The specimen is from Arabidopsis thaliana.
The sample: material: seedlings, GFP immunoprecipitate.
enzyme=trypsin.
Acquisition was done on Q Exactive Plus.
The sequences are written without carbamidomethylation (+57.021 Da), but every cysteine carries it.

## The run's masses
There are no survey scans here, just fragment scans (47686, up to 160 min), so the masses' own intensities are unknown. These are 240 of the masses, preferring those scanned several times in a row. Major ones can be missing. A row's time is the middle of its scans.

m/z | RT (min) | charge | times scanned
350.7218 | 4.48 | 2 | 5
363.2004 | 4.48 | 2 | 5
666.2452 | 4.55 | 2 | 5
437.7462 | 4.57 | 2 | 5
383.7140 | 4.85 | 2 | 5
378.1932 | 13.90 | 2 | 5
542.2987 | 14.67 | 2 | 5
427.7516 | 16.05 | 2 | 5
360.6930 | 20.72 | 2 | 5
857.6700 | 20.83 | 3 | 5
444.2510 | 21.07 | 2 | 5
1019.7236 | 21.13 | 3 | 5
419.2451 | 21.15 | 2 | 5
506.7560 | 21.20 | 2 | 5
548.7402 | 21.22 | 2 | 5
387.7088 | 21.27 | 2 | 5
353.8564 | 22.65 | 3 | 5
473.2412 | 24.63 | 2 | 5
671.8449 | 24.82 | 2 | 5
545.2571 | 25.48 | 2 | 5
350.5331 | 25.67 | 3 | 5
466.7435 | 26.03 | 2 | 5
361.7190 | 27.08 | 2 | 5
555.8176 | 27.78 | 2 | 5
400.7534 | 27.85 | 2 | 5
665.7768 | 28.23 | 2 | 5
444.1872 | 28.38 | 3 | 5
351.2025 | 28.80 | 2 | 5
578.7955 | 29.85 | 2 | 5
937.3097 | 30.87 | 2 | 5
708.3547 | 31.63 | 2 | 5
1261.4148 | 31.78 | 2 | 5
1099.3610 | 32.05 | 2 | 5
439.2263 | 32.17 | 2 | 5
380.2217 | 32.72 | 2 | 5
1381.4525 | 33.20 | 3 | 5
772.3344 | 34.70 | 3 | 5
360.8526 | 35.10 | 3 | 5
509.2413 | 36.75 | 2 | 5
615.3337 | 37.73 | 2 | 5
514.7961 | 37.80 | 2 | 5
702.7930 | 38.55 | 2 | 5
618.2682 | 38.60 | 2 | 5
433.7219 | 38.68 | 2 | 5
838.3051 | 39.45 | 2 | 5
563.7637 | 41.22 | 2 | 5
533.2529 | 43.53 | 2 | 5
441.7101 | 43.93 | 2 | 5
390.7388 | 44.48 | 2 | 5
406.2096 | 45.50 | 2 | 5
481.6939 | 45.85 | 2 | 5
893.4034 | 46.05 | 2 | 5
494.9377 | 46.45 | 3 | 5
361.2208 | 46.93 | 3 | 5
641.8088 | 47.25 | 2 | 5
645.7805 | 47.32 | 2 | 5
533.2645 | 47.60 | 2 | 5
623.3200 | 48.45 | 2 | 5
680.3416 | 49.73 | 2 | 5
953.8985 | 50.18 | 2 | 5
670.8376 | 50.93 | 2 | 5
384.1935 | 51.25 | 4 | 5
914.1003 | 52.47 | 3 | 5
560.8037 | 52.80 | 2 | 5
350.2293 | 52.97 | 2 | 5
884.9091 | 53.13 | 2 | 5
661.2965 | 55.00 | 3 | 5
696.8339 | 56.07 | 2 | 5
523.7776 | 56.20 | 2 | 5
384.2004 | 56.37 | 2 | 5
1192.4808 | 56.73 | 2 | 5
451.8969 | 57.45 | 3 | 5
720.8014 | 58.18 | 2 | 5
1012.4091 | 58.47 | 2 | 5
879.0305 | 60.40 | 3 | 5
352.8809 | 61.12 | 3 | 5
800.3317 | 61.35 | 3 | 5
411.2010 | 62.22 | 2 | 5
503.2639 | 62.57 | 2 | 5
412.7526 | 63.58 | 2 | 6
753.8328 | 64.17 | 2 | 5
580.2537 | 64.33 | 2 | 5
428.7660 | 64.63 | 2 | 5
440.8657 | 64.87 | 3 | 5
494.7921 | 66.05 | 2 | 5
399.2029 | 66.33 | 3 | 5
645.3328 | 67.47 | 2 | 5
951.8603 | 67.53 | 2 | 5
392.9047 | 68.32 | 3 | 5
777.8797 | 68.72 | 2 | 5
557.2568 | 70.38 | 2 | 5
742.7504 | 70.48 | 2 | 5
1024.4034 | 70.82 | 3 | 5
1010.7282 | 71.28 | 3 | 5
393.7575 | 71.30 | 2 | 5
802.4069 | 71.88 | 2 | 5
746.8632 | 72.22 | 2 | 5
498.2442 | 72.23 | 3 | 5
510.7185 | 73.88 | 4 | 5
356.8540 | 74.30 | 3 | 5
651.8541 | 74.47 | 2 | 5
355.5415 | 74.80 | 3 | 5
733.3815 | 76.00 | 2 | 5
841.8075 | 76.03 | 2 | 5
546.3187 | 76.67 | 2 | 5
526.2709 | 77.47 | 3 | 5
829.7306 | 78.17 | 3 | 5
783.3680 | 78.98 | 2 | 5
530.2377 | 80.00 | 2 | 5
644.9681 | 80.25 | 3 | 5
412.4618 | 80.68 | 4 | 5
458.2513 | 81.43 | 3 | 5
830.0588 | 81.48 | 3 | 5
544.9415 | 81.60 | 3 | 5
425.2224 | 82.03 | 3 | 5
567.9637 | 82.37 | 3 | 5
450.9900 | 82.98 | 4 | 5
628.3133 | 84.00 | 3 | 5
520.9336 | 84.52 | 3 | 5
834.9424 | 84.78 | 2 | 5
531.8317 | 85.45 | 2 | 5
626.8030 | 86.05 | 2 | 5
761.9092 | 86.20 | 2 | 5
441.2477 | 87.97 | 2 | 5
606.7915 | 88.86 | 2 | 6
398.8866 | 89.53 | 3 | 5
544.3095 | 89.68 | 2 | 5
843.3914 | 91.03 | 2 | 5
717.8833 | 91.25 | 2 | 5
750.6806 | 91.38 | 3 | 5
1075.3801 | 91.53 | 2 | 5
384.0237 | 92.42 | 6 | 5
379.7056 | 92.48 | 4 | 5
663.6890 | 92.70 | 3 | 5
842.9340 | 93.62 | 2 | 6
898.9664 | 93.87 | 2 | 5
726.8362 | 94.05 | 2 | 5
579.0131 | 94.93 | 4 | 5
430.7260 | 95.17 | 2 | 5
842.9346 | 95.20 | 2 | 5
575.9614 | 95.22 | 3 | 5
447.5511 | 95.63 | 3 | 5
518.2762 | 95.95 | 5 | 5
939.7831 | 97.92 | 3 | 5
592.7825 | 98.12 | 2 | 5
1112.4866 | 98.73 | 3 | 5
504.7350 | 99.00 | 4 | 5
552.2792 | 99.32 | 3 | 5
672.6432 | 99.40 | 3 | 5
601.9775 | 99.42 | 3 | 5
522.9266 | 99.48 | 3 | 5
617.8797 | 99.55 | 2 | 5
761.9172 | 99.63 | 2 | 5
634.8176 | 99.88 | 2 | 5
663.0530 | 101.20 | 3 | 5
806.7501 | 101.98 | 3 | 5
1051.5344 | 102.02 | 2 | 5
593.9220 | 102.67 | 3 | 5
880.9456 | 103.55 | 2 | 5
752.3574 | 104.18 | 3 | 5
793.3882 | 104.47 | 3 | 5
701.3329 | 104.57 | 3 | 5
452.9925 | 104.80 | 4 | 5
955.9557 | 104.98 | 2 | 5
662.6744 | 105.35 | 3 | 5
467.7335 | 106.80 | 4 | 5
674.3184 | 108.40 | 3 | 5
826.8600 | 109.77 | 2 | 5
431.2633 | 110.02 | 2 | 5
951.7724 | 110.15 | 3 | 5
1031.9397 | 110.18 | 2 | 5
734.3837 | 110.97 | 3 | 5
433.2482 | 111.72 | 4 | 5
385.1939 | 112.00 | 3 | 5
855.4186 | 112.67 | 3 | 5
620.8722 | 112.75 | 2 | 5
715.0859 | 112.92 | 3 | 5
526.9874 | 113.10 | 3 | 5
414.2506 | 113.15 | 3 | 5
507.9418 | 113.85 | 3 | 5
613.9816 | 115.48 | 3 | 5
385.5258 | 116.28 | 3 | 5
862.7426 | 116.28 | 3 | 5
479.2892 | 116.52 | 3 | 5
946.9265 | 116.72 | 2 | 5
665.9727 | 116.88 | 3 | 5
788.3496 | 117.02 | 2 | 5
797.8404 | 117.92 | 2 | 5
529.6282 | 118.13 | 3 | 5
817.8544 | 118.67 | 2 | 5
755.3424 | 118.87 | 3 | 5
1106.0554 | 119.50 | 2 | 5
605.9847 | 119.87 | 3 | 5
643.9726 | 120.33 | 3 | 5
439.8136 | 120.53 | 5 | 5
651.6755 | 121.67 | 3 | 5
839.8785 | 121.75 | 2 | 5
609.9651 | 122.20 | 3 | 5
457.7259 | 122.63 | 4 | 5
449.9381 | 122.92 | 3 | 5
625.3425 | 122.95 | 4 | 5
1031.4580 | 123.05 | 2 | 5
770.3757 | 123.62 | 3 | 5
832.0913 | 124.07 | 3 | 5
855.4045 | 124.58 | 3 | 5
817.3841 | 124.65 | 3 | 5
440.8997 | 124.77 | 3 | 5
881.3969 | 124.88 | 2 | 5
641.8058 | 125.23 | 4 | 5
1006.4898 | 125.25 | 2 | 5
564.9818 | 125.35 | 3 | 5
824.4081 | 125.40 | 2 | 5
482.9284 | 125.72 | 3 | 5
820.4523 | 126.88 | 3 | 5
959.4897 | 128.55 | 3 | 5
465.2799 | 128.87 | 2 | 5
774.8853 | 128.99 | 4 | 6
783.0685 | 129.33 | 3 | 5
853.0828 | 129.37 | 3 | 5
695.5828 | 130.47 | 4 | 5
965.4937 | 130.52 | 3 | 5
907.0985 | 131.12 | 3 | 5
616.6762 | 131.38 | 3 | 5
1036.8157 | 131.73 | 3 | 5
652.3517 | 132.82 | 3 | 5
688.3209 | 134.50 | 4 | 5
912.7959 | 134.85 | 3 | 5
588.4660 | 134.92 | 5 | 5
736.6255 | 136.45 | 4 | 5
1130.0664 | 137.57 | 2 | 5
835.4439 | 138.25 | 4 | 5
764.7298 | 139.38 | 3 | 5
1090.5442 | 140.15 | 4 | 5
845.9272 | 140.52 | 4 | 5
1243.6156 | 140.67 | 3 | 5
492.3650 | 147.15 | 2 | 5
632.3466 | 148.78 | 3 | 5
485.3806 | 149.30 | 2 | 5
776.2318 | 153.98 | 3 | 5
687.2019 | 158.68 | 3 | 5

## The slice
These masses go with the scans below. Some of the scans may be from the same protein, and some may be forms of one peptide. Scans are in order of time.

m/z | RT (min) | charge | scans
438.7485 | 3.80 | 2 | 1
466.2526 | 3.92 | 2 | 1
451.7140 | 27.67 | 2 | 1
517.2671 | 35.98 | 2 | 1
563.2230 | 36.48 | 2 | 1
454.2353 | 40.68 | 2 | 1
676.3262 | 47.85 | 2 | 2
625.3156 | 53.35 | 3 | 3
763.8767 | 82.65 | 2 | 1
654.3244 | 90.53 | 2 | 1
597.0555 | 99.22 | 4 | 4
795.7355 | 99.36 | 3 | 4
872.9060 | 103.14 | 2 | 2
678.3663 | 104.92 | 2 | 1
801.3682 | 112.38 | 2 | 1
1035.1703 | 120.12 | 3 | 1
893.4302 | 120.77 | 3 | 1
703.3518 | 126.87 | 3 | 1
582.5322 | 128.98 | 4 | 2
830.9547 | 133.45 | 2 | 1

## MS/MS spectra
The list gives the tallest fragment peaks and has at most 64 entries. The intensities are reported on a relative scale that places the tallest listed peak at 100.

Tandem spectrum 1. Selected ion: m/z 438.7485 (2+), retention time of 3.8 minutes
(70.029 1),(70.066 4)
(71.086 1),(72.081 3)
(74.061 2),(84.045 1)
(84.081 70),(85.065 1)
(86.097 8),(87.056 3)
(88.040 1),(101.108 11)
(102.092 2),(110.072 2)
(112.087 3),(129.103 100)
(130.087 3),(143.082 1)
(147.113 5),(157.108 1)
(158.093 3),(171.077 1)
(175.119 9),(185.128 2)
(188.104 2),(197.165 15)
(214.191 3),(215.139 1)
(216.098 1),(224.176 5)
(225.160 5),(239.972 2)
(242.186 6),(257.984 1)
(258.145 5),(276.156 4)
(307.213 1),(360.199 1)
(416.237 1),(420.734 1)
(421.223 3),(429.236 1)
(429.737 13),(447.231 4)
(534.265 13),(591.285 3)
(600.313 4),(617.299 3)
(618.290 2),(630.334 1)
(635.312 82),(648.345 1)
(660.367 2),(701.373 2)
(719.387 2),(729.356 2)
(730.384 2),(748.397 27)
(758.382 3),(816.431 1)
Interpretation: KITSSGQR
Assignment confidence: high
Annotated peaks: 175.12 y1 | 360.20 y3 | 447.23 y4 | 534.27 y5 | 635.31 y6 | 748.40 y7 | 242.19 b2 | 157.11 y1-H2O | 158.09 y1-NH3 | 617.30 y6-H2O | 618.29 y6-NH3 | 730.38 y7-H2O | 224.18 b2-H2O | 225.16 b2-NH3 | 101.11 a1 | 214.19 a2 | 215.14 int(IT) | 74.06 Imm-T | 84.05 Imm-Q-NH3 | 84.08 Imm-K-NH3 | 86.10 Imm-L/I | 112.09 Imm-R-NH3

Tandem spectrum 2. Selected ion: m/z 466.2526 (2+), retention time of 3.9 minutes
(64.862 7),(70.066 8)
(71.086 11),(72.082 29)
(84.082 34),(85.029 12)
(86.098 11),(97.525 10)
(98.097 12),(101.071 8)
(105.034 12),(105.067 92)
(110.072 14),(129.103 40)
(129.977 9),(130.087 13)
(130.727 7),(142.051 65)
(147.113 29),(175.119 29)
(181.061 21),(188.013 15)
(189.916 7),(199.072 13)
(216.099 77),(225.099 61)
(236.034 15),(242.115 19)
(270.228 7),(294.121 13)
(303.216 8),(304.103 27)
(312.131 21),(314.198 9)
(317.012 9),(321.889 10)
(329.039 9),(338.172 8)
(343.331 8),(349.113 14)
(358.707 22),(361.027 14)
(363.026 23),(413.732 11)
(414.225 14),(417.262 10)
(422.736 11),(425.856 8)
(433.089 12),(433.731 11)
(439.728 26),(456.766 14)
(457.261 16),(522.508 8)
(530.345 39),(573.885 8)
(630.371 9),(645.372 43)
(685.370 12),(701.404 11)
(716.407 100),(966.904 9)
Interpretation: SQADINKR
Assignment confidence: high
Annotated peaks: 175.12 y1 | 303.22 y2 | 417.26 y3 | 530.35 y4 | 645.37 y5 | 716.41 y6 | 358.71 y6 2+ | 422.74 y7 2+ | 216.10 b2 | 413.73 y7-H2O 2+ | 414.23 y7-NH3 2+ | 199.07 b2-NH3 | 84.08 Imm-K-NH3 | 86.10 Imm-L/I | 101.07 Imm-Q

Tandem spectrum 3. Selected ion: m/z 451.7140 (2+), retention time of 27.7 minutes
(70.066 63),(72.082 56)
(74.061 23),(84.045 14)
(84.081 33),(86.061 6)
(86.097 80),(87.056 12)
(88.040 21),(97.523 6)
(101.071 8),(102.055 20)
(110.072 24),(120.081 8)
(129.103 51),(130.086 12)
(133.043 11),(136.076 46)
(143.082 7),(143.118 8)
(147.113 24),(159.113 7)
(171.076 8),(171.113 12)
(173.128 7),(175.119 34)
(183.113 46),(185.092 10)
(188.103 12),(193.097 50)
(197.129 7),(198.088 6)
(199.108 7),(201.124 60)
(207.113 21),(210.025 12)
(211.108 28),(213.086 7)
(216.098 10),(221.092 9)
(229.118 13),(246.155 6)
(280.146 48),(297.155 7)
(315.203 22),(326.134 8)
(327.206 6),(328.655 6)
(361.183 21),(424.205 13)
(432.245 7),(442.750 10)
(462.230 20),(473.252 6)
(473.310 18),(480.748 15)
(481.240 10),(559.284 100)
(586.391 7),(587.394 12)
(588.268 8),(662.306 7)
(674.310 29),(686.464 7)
Interpretation: EVDPTGER
Assignment confidence: high
Annotated peaks: 175.12 y1 | 361.18 y3 | 462.23 y4 | 559.28 y5 | 280.15 y5 2+ | 674.31 y6 | 229.12 b2 | 328.66 y6-H2O 2+ | 211.11 b2-H2O | 326.13 b3-H2O | 102.06 a1 | 201.12 a2 | 70.07 Imm-P | 72.08 Imm-V | 74.06 Imm-T | 84.05 Imm-E-H2O | 88.04 Imm-D

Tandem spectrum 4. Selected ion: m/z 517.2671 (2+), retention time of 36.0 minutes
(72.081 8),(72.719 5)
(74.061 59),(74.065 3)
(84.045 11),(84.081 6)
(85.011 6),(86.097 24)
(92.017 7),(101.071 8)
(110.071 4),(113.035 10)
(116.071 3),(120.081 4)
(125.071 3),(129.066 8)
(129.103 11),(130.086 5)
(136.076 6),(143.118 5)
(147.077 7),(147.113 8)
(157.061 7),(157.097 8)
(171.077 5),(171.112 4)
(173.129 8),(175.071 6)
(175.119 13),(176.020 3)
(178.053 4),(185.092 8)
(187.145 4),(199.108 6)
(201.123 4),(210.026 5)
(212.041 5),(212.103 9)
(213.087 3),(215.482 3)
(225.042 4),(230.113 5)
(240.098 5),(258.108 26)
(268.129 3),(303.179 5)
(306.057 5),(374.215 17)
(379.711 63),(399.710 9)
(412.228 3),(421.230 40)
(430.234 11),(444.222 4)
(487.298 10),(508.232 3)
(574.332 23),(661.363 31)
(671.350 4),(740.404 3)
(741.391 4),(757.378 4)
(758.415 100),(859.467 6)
Interpretation: SSTPSSLAQR
Assignment confidence: high
Annotated peaks: 175.12 y1 | 303.18 y2 | 374.22 y3 | 487.30 y4 | 574.33 y5 | 661.36 y6 | 758.42 y7 | 379.71 y7 2+ | 859.47 y8 | 430.23 y8 2+ | 175.07 b2 | 740.40 y7-H2O | 741.39 y7-NH3 | 421.23 y8-H2O 2+ | 157.06 b2-H2O | 258.11 b3-H2O | 147.08 a2 | 157.10 int(PS-CO) | 171.11 int(TP-CO) | 173.13 int(SL-CO) | 185.09 int(PS) | 199.11 int(TP) | 201.12 int(SL) | 74.06 Imm-T | 84.05 Imm-Q-NH3 | 86.10 Imm-L/I | 101.07 Imm-Q

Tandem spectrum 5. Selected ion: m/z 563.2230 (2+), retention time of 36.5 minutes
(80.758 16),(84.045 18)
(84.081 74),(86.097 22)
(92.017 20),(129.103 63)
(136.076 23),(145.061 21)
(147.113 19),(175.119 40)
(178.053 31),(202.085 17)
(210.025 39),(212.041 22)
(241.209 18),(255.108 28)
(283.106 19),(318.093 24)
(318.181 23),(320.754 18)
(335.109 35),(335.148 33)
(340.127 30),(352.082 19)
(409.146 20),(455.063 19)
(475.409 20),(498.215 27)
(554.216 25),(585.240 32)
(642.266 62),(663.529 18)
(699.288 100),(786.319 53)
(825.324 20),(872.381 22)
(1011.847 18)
Interpretation: [Gln->pyro-Glu]-QGGGGSGGSYCR
Assignment confidence: high
Annotated peaks: 175.12 y1 | 335.15 y2 | 498.22 y3 | 585.24 y4 | 642.27 y5 | 699.29 y6 | 786.32 y7 | 283.11 b4 | 340.13 b5 | 825.32 y8-H2O | 409.15 b6-H2O | 84.05 a1 | 255.11 a4 | 554.22 precursor-H2O 2+ | 145.06 int(GS) | 136.08 Imm-Y

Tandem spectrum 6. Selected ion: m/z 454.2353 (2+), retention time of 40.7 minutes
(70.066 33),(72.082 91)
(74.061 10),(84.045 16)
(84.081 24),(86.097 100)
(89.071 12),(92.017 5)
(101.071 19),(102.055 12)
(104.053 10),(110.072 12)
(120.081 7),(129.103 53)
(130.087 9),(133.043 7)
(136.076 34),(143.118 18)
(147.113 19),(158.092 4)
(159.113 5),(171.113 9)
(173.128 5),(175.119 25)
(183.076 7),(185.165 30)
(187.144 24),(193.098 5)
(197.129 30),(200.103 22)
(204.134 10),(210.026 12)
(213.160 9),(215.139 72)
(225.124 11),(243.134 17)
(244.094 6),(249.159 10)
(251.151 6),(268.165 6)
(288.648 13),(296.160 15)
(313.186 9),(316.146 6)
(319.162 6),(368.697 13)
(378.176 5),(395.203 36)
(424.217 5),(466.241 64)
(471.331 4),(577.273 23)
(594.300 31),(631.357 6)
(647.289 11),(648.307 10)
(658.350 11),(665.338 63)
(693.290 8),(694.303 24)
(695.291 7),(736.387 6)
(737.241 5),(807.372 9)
Interpretation: ELAQAGYR
Assignment confidence: high
Annotated peaks: 175.12 y1 | 395.20 y3 | 466.24 y4 | 594.30 y5 | 665.34 y6 | 243.13 b2 | 158.09 y1-NH3 | 378.18 y3-NH3 | 577.27 y5-NH3 | 648.31 y6-NH3 | 225.12 b2-H2O | 296.16 b3-H2O | 424.22 b4-H2O | 102.06 a1 | 215.14 a2 | 200.10 int(AQ) | 313.19 int(LAQ) | 84.05 Imm-E-H2O | 86.10 Imm-L/I | 101.07 Imm-Q | 136.08 Imm-Y

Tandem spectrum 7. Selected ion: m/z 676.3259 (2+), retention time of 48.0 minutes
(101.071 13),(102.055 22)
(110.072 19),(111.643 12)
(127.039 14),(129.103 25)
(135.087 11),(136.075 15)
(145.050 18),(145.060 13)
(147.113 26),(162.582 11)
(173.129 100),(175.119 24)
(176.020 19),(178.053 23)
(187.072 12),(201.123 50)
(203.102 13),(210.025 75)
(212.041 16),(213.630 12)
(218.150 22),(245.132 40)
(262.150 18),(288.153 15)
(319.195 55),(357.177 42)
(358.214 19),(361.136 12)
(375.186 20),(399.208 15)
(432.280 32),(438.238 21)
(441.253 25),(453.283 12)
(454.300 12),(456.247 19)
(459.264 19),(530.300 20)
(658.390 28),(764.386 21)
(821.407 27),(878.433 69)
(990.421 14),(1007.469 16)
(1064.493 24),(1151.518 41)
Interpretation: SLSGEGGSGTGSLSR
Assignment confidence: high
Annotated peaks: 175.12 y1 | 262.15 y2 | 764.39 y8 | 821.41 y9 | 878.43 y10 | 1007.47 y11 | 1064.49 y12 | 1151.52 y13 | 201.12 b2 | 288.15 b3 | 173.13 a2 | 102.06 Imm-E

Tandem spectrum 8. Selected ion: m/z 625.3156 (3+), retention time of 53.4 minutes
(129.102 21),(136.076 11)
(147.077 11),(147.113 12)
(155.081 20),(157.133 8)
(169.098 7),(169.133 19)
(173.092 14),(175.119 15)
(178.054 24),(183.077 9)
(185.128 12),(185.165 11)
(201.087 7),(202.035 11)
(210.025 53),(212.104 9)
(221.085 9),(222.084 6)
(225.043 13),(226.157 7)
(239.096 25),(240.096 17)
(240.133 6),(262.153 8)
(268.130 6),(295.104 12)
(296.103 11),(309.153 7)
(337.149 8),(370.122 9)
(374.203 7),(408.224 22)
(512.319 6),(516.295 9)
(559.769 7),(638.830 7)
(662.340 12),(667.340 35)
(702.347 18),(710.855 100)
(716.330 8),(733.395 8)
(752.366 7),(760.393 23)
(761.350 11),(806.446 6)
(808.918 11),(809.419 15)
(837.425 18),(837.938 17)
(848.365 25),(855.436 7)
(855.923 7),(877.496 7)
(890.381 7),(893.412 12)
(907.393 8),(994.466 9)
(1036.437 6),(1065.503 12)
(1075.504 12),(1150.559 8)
Interpretation: no reliable match

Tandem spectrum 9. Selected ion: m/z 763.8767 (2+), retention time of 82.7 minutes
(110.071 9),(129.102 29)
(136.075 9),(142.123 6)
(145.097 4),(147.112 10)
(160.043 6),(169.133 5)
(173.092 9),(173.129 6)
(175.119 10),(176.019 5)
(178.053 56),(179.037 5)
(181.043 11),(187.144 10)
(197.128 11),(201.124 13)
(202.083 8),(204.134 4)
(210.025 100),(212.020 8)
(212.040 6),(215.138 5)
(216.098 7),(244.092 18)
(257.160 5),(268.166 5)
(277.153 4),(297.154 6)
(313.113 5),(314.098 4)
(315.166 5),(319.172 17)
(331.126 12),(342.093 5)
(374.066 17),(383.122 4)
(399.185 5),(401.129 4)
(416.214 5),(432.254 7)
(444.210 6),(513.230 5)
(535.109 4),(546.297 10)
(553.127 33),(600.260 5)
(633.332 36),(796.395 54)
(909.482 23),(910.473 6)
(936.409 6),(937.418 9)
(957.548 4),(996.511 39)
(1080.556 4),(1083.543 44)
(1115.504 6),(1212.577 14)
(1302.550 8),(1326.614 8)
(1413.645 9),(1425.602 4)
Interpretation: LSNESSLYSNLGSR
Assignment confidence: high
Annotated peaks: 175.12 y1 | 319.17 y3 | 432.25 y4 | 546.30 y5 | 633.33 y6 | 796.40 y7 | 909.48 y8 | 996.51 y9 | 1083.54 y10 | 1212.58 y11 | 1326.61 y12 | 1413.65 y13 | 201.12 b2 | 315.17 b3 | 444.21 b4 | 297.15 b3-H2O | 513.23 b5-H2O | 600.26 b6-H2O | 173.13 a2 | 416.21 a4 | 313.11 int(SNE-H2O) | 331.13 int(SNE) | 136.08 Imm-Y

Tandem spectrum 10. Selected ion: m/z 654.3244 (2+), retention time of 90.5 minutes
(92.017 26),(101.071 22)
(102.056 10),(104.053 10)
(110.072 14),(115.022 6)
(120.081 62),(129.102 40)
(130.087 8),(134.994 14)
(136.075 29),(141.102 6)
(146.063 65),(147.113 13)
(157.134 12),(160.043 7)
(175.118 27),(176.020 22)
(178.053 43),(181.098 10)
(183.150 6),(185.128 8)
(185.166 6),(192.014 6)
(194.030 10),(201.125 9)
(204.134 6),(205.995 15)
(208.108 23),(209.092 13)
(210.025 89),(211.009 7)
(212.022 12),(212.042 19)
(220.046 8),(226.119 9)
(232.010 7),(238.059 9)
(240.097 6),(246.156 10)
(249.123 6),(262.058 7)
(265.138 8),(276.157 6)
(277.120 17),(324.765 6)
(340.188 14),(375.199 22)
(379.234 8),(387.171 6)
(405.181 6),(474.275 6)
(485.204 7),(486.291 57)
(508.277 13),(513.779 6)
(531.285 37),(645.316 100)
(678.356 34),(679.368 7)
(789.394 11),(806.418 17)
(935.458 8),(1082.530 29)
Interpretation: QPFEQFGVAER
Assignment confidence: high
Annotated peaks: 175.12 y1 | 375.20 y3 | 474.28 y4 | 531.29 y5 | 678.36 y6 | 806.42 y7 | 935.46 y8 | 1082.53 y9 | 226.12 b2 | 789.39 y7-NH3 | 208.11 b2-H2O | 209.09 b2-NH3 | 485.20 b4-NH3 | 101.07 a1 | 645.32 precursor-H2O 2+ | 102.06 Imm-E | 120.08 Imm-F

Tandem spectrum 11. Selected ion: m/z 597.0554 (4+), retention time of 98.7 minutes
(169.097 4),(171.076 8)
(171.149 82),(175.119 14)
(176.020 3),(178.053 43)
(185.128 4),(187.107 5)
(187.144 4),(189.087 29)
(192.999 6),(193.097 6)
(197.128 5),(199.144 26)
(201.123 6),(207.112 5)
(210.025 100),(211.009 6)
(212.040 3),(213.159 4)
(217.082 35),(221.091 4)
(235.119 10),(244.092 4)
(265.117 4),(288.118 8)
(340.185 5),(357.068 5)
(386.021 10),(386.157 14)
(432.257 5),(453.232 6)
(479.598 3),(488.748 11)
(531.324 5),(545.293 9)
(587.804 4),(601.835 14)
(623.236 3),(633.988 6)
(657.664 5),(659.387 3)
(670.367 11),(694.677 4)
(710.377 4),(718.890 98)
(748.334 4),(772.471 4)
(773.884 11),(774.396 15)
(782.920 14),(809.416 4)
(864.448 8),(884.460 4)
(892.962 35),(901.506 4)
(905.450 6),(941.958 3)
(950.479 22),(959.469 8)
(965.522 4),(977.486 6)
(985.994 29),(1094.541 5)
Interpretation: VVSEADGYQPHLIAPEQGYRR
Assignment confidence: high
Annotated peaks: 175.12 y1 | 340.19 y5 2+ | 905.45 y7 | 453.23 y7 2+ | 488.75 y8 2+ | 545.29 y9 2+ | 601.84 y10 2+ | 670.37 y11 2+ | 718.89 y12 2+ | 479.60 y12 3+ | 782.92 y13 2+ | 864.45 y14 2+ | 892.96 y15 2+ | 950.48 y16 2+ | 633.99 y16 3+ | 985.99 y17 2+ | 657.66 y17 3+ | 199.14 b2 | 959.47 y8-NH3 | 710.38 y12-NH3 2+ | 941.96 y16-NH3 2+ | 977.49 y17-NH3 2+ | 171.15 a2 | 169.10 int(AP) | 185.13 int(IA) | 187.11 int(VS) | 189.09 int(SE-CO) | 193.10 int(GY-CO) | 217.08 int(SE) | 221.09 int(GY) | 235.12 int(PH) | 244.09 int(ADG) | 288.12 int(SEA)

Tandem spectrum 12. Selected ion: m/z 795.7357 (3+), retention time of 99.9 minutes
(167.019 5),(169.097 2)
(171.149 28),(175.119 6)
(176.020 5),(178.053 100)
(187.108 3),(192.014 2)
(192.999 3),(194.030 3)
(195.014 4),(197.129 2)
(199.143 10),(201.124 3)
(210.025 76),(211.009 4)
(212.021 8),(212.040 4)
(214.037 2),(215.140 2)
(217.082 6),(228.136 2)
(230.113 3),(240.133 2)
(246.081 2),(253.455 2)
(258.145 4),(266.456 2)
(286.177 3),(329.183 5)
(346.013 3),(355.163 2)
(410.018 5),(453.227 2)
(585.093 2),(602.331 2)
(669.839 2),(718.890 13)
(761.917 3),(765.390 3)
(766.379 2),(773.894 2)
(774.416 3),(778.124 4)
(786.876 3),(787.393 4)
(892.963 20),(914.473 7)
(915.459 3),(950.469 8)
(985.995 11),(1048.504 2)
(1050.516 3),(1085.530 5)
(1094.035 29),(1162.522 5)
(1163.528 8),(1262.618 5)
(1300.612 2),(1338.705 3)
Same neutral mass as scan 11, in a different charge state. Recurring here: scan 11's b2, y1, y7 2+, y12 2+, y15 2+, y16 2+ and y17 2+.
Interpretation: VVSEADGYQPHLIAPEQGYRR
Assignment confidence: fairly high
Annotated peaks: 175.12 y1 | 453.23 y7 2+ | 718.89 y12 2+ | 892.96 y15 2+ | 950.47 y16 2+ | 986.00 y17 2+ | 1050.52 y18 2+ | 1094.04 y19 2+ | 199.14 b2 | 286.18 b3 | 774.42 y13-NH3 2+ | 1085.53 y19-NH3 2+ | 171.15 a2 | 355.16 int(PEQ)

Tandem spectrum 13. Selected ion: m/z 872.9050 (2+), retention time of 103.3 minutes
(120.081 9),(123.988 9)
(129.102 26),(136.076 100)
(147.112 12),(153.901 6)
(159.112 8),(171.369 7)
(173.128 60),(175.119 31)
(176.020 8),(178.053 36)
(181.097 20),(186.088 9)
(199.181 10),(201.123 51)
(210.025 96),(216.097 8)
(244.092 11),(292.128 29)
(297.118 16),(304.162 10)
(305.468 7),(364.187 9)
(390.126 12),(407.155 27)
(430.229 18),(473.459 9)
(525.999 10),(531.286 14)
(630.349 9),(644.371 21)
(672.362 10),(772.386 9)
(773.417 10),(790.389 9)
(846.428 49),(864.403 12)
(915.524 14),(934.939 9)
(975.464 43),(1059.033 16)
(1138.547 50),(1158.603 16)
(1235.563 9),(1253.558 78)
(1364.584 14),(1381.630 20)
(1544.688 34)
Interpretation: TVYQDYESDINIER
Assignment confidence: high
Annotated peaks: 175.12 y1 | 304.16 y2 | 531.29 y4 | 644.37 y5 | 846.43 y7 | 975.46 y8 | 1138.55 y9 | 1253.56 y10 | 1381.63 y11 | 1544.69 y12 | 201.12 b2 | 364.19 b3 | 1235.56 y10-H2O | 1364.58 y11-NH3 | 173.13 a2 | 864.40 precursor-NH3 2+ | 216.10 int(QD-CO) | 244.09 int(QD) | 292.13 int(YQ) | 407.16 int(YQD) | 136.08 Imm-Y

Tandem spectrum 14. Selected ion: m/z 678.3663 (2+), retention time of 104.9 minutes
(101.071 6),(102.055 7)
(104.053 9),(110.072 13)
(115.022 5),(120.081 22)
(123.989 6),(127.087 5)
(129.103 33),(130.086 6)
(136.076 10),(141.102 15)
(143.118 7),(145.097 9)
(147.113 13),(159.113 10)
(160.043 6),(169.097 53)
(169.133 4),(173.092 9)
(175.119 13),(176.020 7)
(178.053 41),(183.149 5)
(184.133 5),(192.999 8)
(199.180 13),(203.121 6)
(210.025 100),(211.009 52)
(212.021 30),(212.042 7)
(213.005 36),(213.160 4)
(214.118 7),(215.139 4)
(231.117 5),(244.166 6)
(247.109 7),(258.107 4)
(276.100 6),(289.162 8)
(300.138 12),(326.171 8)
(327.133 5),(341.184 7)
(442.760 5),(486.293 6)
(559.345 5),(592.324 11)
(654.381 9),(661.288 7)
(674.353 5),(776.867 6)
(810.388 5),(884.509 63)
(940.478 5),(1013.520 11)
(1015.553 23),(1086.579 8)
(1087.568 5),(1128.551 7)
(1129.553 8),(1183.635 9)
Interpretation: ATPAMPVEIEGLK
Assignment confidence: high
Annotated peaks: 147.11 y1 | 559.35 y5 | 884.51 y8 | 442.76 y8 2+ | 1015.55 y9 | 1086.58 y10 | 1183.64 y11 | 592.32 y11 2+ | 173.09 b2 | 341.18 b4 | 129.10 y1-H2O | 130.09 y1-NH3 | 145.10 a2 | 300.14 int(PAM) | 326.17 int(PVE) | 102.06 Imm-E | 104.05 Imm-M

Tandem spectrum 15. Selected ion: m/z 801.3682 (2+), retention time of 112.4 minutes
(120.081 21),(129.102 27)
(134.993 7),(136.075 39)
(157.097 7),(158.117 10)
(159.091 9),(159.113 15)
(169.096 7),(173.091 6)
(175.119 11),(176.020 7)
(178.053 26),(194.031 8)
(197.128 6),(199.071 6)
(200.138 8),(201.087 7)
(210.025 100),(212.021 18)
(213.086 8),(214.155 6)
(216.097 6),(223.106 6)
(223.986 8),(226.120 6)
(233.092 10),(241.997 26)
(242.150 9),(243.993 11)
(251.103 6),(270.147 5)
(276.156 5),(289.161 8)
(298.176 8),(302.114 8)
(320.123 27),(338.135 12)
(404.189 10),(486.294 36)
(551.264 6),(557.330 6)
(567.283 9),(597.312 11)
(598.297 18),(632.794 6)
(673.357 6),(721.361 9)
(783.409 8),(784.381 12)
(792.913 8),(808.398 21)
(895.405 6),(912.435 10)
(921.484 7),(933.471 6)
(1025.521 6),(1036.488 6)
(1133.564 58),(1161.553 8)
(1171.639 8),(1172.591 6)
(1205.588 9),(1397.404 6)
Interpretation: YSSMPDISGLSMSAR
Assignment confidence: high
Annotated peaks: 175.12 y1 | 551.26 y5 | 721.36 y7 | 808.40 y8 | 921.48 y9 | 1133.56 y11 | 567.28 y11 2+ | 251.10 b2 | 338.14 b3 | 233.09 b2-H2O | 320.12 b3-H2O | 223.11 a2 | 136.08 Imm-Y

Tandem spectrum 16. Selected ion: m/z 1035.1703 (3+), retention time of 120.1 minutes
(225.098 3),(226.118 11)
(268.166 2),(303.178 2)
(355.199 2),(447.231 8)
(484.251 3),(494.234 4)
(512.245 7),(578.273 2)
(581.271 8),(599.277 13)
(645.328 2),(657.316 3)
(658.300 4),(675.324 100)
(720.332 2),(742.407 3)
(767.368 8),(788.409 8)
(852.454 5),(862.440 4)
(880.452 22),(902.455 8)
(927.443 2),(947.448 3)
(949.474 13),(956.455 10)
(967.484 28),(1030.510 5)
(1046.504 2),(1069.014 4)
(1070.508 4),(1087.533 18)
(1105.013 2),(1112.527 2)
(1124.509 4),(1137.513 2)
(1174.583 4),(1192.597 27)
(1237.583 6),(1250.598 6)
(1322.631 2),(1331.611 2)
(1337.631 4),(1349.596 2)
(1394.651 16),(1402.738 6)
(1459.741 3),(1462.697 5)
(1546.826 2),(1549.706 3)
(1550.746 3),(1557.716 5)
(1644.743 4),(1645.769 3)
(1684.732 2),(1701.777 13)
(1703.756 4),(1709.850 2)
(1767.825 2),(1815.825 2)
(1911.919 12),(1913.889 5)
Interpretation: HSSSISPALSPQPLGSYGSYGQNIPMGSQR
Assignment confidence: high
Annotated peaks: 303.18 y2 | 447.23 y4 | 578.27 y5 | 675.32 y6 | 788.41 y7 | 902.46 y8 | 1030.51 y9 | 1087.53 y10 | 1250.60 y11 | 1337.63 y12 | 1394.65 y13 | 1557.72 y14 | 1644.74 y15 | 1701.78 y16 | 1911.92 y18 | 956.46 y18 2+ | 1069.01 y20 2+ | 1112.53 y21 2+ | 225.10 b2 | 512.25 b5 | 599.28 b6 | 767.37 b8 | 880.45 b9 | 967.48 b10 | 484.25 b10 2+ | 1192.60 b12 | 645.33 b13 2+ | 1402.74 b14 | 1709.85 b17 | 657.32 y6-H2O | 658.30 y6-NH3 | 1070.51 y10-NH3 | 1684.73 y16-NH3 | 947.45 y18-H2O 2+ | 494.23 b5-H2O | 581.27 b6-H2O | 862.44 b9-H2O | 949.47 b10-H2O | 1174.58 b12-H2O | 852.45 a9 | 226.12 int(PQ) | 268.17 int(PLG) | 355.20 int(PLGS)

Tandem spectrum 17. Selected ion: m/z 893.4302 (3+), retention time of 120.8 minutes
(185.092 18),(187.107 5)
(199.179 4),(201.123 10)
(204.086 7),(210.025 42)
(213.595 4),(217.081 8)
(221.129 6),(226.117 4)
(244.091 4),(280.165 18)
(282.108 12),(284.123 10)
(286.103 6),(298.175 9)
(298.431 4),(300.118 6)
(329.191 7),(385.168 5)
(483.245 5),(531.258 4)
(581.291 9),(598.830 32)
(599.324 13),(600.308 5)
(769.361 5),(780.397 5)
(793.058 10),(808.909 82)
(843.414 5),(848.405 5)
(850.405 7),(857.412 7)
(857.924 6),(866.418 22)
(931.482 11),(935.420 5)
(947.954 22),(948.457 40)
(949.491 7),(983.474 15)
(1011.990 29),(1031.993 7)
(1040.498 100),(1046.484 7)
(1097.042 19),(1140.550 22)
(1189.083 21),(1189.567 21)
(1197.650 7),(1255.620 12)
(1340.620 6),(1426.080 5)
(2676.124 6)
Interpretation: VSDPSLGGAYN[Deamidated]GTFDILNEQNRGPR
Assignment confidence: high
Annotated peaks: 329.19 y3 | 598.83 y10 2+ | 780.40 y13 2+ | 808.91 y14 2+ | 866.42 y15 2+ | 947.95 y16 2+ | 983.47 y17 2+ | 1011.99 y18 2+ | 1040.50 y19 2+ | 1097.04 y20 2+ | 1140.55 y21 2+ | 1189.08 y22 2+ | 793.06 y22 3+ | 187.11 b2 | 857.41 y15-H2O 2+ | 857.92 y15-NH3 2+ | 1031.99 y19-NH3 2+ | 284.12 b3-H2O | 581.29 b6-H2O | 185.09 int(PS) | 201.12 int(SL) | 244.09 int(NE) | 280.17 int(PSL-H2O) | 282.11 int(SDP-H2O) | 298.18 int(PSL) | 300.12 int(SDP) | 948.46 y16 2+ iso1

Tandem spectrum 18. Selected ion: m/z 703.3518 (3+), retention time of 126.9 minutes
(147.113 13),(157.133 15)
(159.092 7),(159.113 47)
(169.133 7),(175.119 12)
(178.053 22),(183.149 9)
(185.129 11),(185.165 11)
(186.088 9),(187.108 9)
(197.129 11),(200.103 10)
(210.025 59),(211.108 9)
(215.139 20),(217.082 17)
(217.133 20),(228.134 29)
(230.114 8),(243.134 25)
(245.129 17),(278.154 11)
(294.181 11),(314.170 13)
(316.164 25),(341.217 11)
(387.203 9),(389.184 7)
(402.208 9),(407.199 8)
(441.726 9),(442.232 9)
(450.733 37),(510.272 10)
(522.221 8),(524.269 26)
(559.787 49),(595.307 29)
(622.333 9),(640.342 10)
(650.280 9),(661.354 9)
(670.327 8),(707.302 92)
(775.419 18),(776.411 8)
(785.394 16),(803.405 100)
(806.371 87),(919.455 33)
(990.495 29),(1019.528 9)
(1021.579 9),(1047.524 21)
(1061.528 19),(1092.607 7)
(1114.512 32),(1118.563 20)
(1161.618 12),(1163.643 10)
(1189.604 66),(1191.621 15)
Interpretation: ESARPVYPFAAIVGQDEMK
Assignment confidence: high
Annotated peaks: 147.11 y1 | 278.15 y2 | 407.20 y3 | 522.22 y4 | 650.28 y5 | 707.30 y6 | 806.37 y7 | 919.46 y8 | 990.50 y9 | 1061.53 y10 | 217.08 b2 | 640.34 b6 | 803.41 b7 | 402.21 b7 2+ | 450.73 b8 2+ | 1047.52 b9 | 524.27 b9 2+ | 1118.56 b10 | 559.79 b10 2+ | 1189.60 b11 | 595.31 b11 2+ | 389.18 y3-H2O | 622.33 b6-H2O | 785.39 b7-H2O | 441.73 b8-H2O 2+ | 1019.53 a9 | 157.13 int(AI-CO) | 169.13 int(PV-CO) | 185.13 int(AI) | 186.09 int(GQ) | 197.13 int(PV) | 217.13 int(PF-CO) | 245.13 int(PF) | 316.16 int(PFA) | 341.22 int(AIVG) | 387.20 int(PFAA) | 442.23 b8-H2O 2+ iso1

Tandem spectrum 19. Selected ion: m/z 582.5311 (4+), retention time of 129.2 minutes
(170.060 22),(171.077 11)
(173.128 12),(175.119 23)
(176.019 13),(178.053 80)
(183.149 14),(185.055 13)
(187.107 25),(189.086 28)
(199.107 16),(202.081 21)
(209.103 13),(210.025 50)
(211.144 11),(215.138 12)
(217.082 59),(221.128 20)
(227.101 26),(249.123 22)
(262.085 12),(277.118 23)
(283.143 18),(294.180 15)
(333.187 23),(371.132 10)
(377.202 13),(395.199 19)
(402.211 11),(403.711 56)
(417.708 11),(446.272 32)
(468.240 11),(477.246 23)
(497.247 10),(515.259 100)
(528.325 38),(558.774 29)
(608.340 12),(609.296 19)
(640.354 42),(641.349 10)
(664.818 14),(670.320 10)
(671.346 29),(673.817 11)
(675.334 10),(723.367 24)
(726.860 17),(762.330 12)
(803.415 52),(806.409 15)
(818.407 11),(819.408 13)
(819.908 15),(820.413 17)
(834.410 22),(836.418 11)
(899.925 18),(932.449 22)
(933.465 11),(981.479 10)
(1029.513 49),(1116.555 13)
Interpretation: RKEQEYFETSPEYGHLASR
Assignment confidence: high
Annotated peaks: 175.12 y1 | 333.19 y3 | 446.27 y4 | 640.35 y6 | 803.42 y7 | 402.21 y7 2+ | 932.45 y8 | 1029.51 y9 | 515.26 y9 2+ | 558.77 y10 2+ | 609.30 y11 2+ | 673.82 y12 2+ | 671.35 b5 | 834.41 b6 | 417.71 b6 2+ | 981.48 b7 | 664.82 y12-H2O 2+ | 806.41 a6

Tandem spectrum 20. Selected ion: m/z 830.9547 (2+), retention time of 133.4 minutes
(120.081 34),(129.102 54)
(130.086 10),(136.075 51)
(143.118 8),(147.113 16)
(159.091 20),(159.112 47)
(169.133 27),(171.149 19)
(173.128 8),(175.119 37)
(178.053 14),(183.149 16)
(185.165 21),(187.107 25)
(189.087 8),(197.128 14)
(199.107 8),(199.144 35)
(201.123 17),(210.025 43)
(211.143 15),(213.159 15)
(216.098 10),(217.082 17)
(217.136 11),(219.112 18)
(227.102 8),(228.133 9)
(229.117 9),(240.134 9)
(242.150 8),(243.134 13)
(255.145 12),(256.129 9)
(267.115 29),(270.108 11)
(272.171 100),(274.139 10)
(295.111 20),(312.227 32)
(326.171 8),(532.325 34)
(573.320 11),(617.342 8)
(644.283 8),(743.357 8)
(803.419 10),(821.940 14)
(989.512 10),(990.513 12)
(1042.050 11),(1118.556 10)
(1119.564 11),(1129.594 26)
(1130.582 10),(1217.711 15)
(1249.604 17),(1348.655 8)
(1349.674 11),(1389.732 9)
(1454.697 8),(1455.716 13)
Interpretation: SSVLESVVGRDFLPR
Assignment confidence: fairly high
Annotated peaks: 175.12 y1 | 272.17 y2 | 532.33 y4 | 573.32 y10 2+ | 274.14 b3 | 1129.59 b11 | 1389.73 b13 | 255.15 y2-NH3 | 256.13 b3-H2O | 821.94 precursor-H2O 2+ | 120.08 Imm-F

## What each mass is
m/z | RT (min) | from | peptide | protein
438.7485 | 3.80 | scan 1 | KITSSGQR | RPS19C
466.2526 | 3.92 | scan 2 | SQADINKR | DRP1C
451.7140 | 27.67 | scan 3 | EVDPTGER | DRP1C
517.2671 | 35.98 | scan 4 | SSTPSSLAQR | REC2
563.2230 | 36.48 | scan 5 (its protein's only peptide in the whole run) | [Gln->pyro-Glu]-QGGGGSGGSYCR | GRP3 (rests on one peptide)
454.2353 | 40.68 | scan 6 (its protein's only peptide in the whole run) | ELAQAGYR | STR15 (rests on one peptide)
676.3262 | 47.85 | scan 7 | SLSGEGGSGTGSLSR | EIN2
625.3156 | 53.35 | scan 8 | no label | -
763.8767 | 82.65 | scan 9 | LSNESSLYSNLGSR | EIN2
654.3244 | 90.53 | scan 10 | QPFEQFGVAER | EIN2
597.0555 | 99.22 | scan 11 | VVSEADGYQPHLIAPEQGYRR | DRP1C
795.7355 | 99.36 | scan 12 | VVSEADGYQPHLIAPEQGYRR | DRP1C
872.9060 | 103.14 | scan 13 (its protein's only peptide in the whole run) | TVYQDYESDINIER | Adenine nucleotide alpha hydrolases-like superfamily protein (Q93W91) (rests on one peptide)
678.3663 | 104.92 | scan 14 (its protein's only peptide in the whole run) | ATPAMPVEIEGLK | Translation initiation factor IF-2, mitochondrial (Q67ZW2) (rests on one peptide)
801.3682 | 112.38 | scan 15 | YSSMPDISGLSMSAR | EIN2
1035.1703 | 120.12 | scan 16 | HSSSISPALSPQPLGSYGSYGQNIPMGSQR | YTH domain-containing family protein (A0A384LL64)
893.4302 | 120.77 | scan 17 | VSDPSLGGAYN[Deamidated]GTFDILNEQNRGPR | YTH domain-containing family protein (A0A384LL64)
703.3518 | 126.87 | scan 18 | ESARPVYPFAAIVGQDEMK | CHLI2
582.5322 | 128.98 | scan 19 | RKEQEYFETSPEYGHLASR | DRP1C
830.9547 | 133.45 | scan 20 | SSVLESVVGRDFLPR | DRP1C

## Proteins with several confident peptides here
- Scans 2, 3, 11, 12, 19 and 20: 5 peptides of Phragmoplastin DRP1C (DRP1C, Q8LF21). These scans cover residues 49-63, 199-206, 245-252, 260-278 and 390-410 of its 614 residues.
- Scans 7, 9, 10 and 15: 4 peptides of Ethylene-insensitive protein 2 (EIN2, Q9S814). These scans cover residues 648-662, 922-936, 964-977 and 1015-1025 of its 1294 residues.
- Scans 16 and 17: 2 peptides of YTH domain-containing family protein (At3g13060, A0A384LL64). These scans cover residues 244-273 and 330-354 of its 634 residues.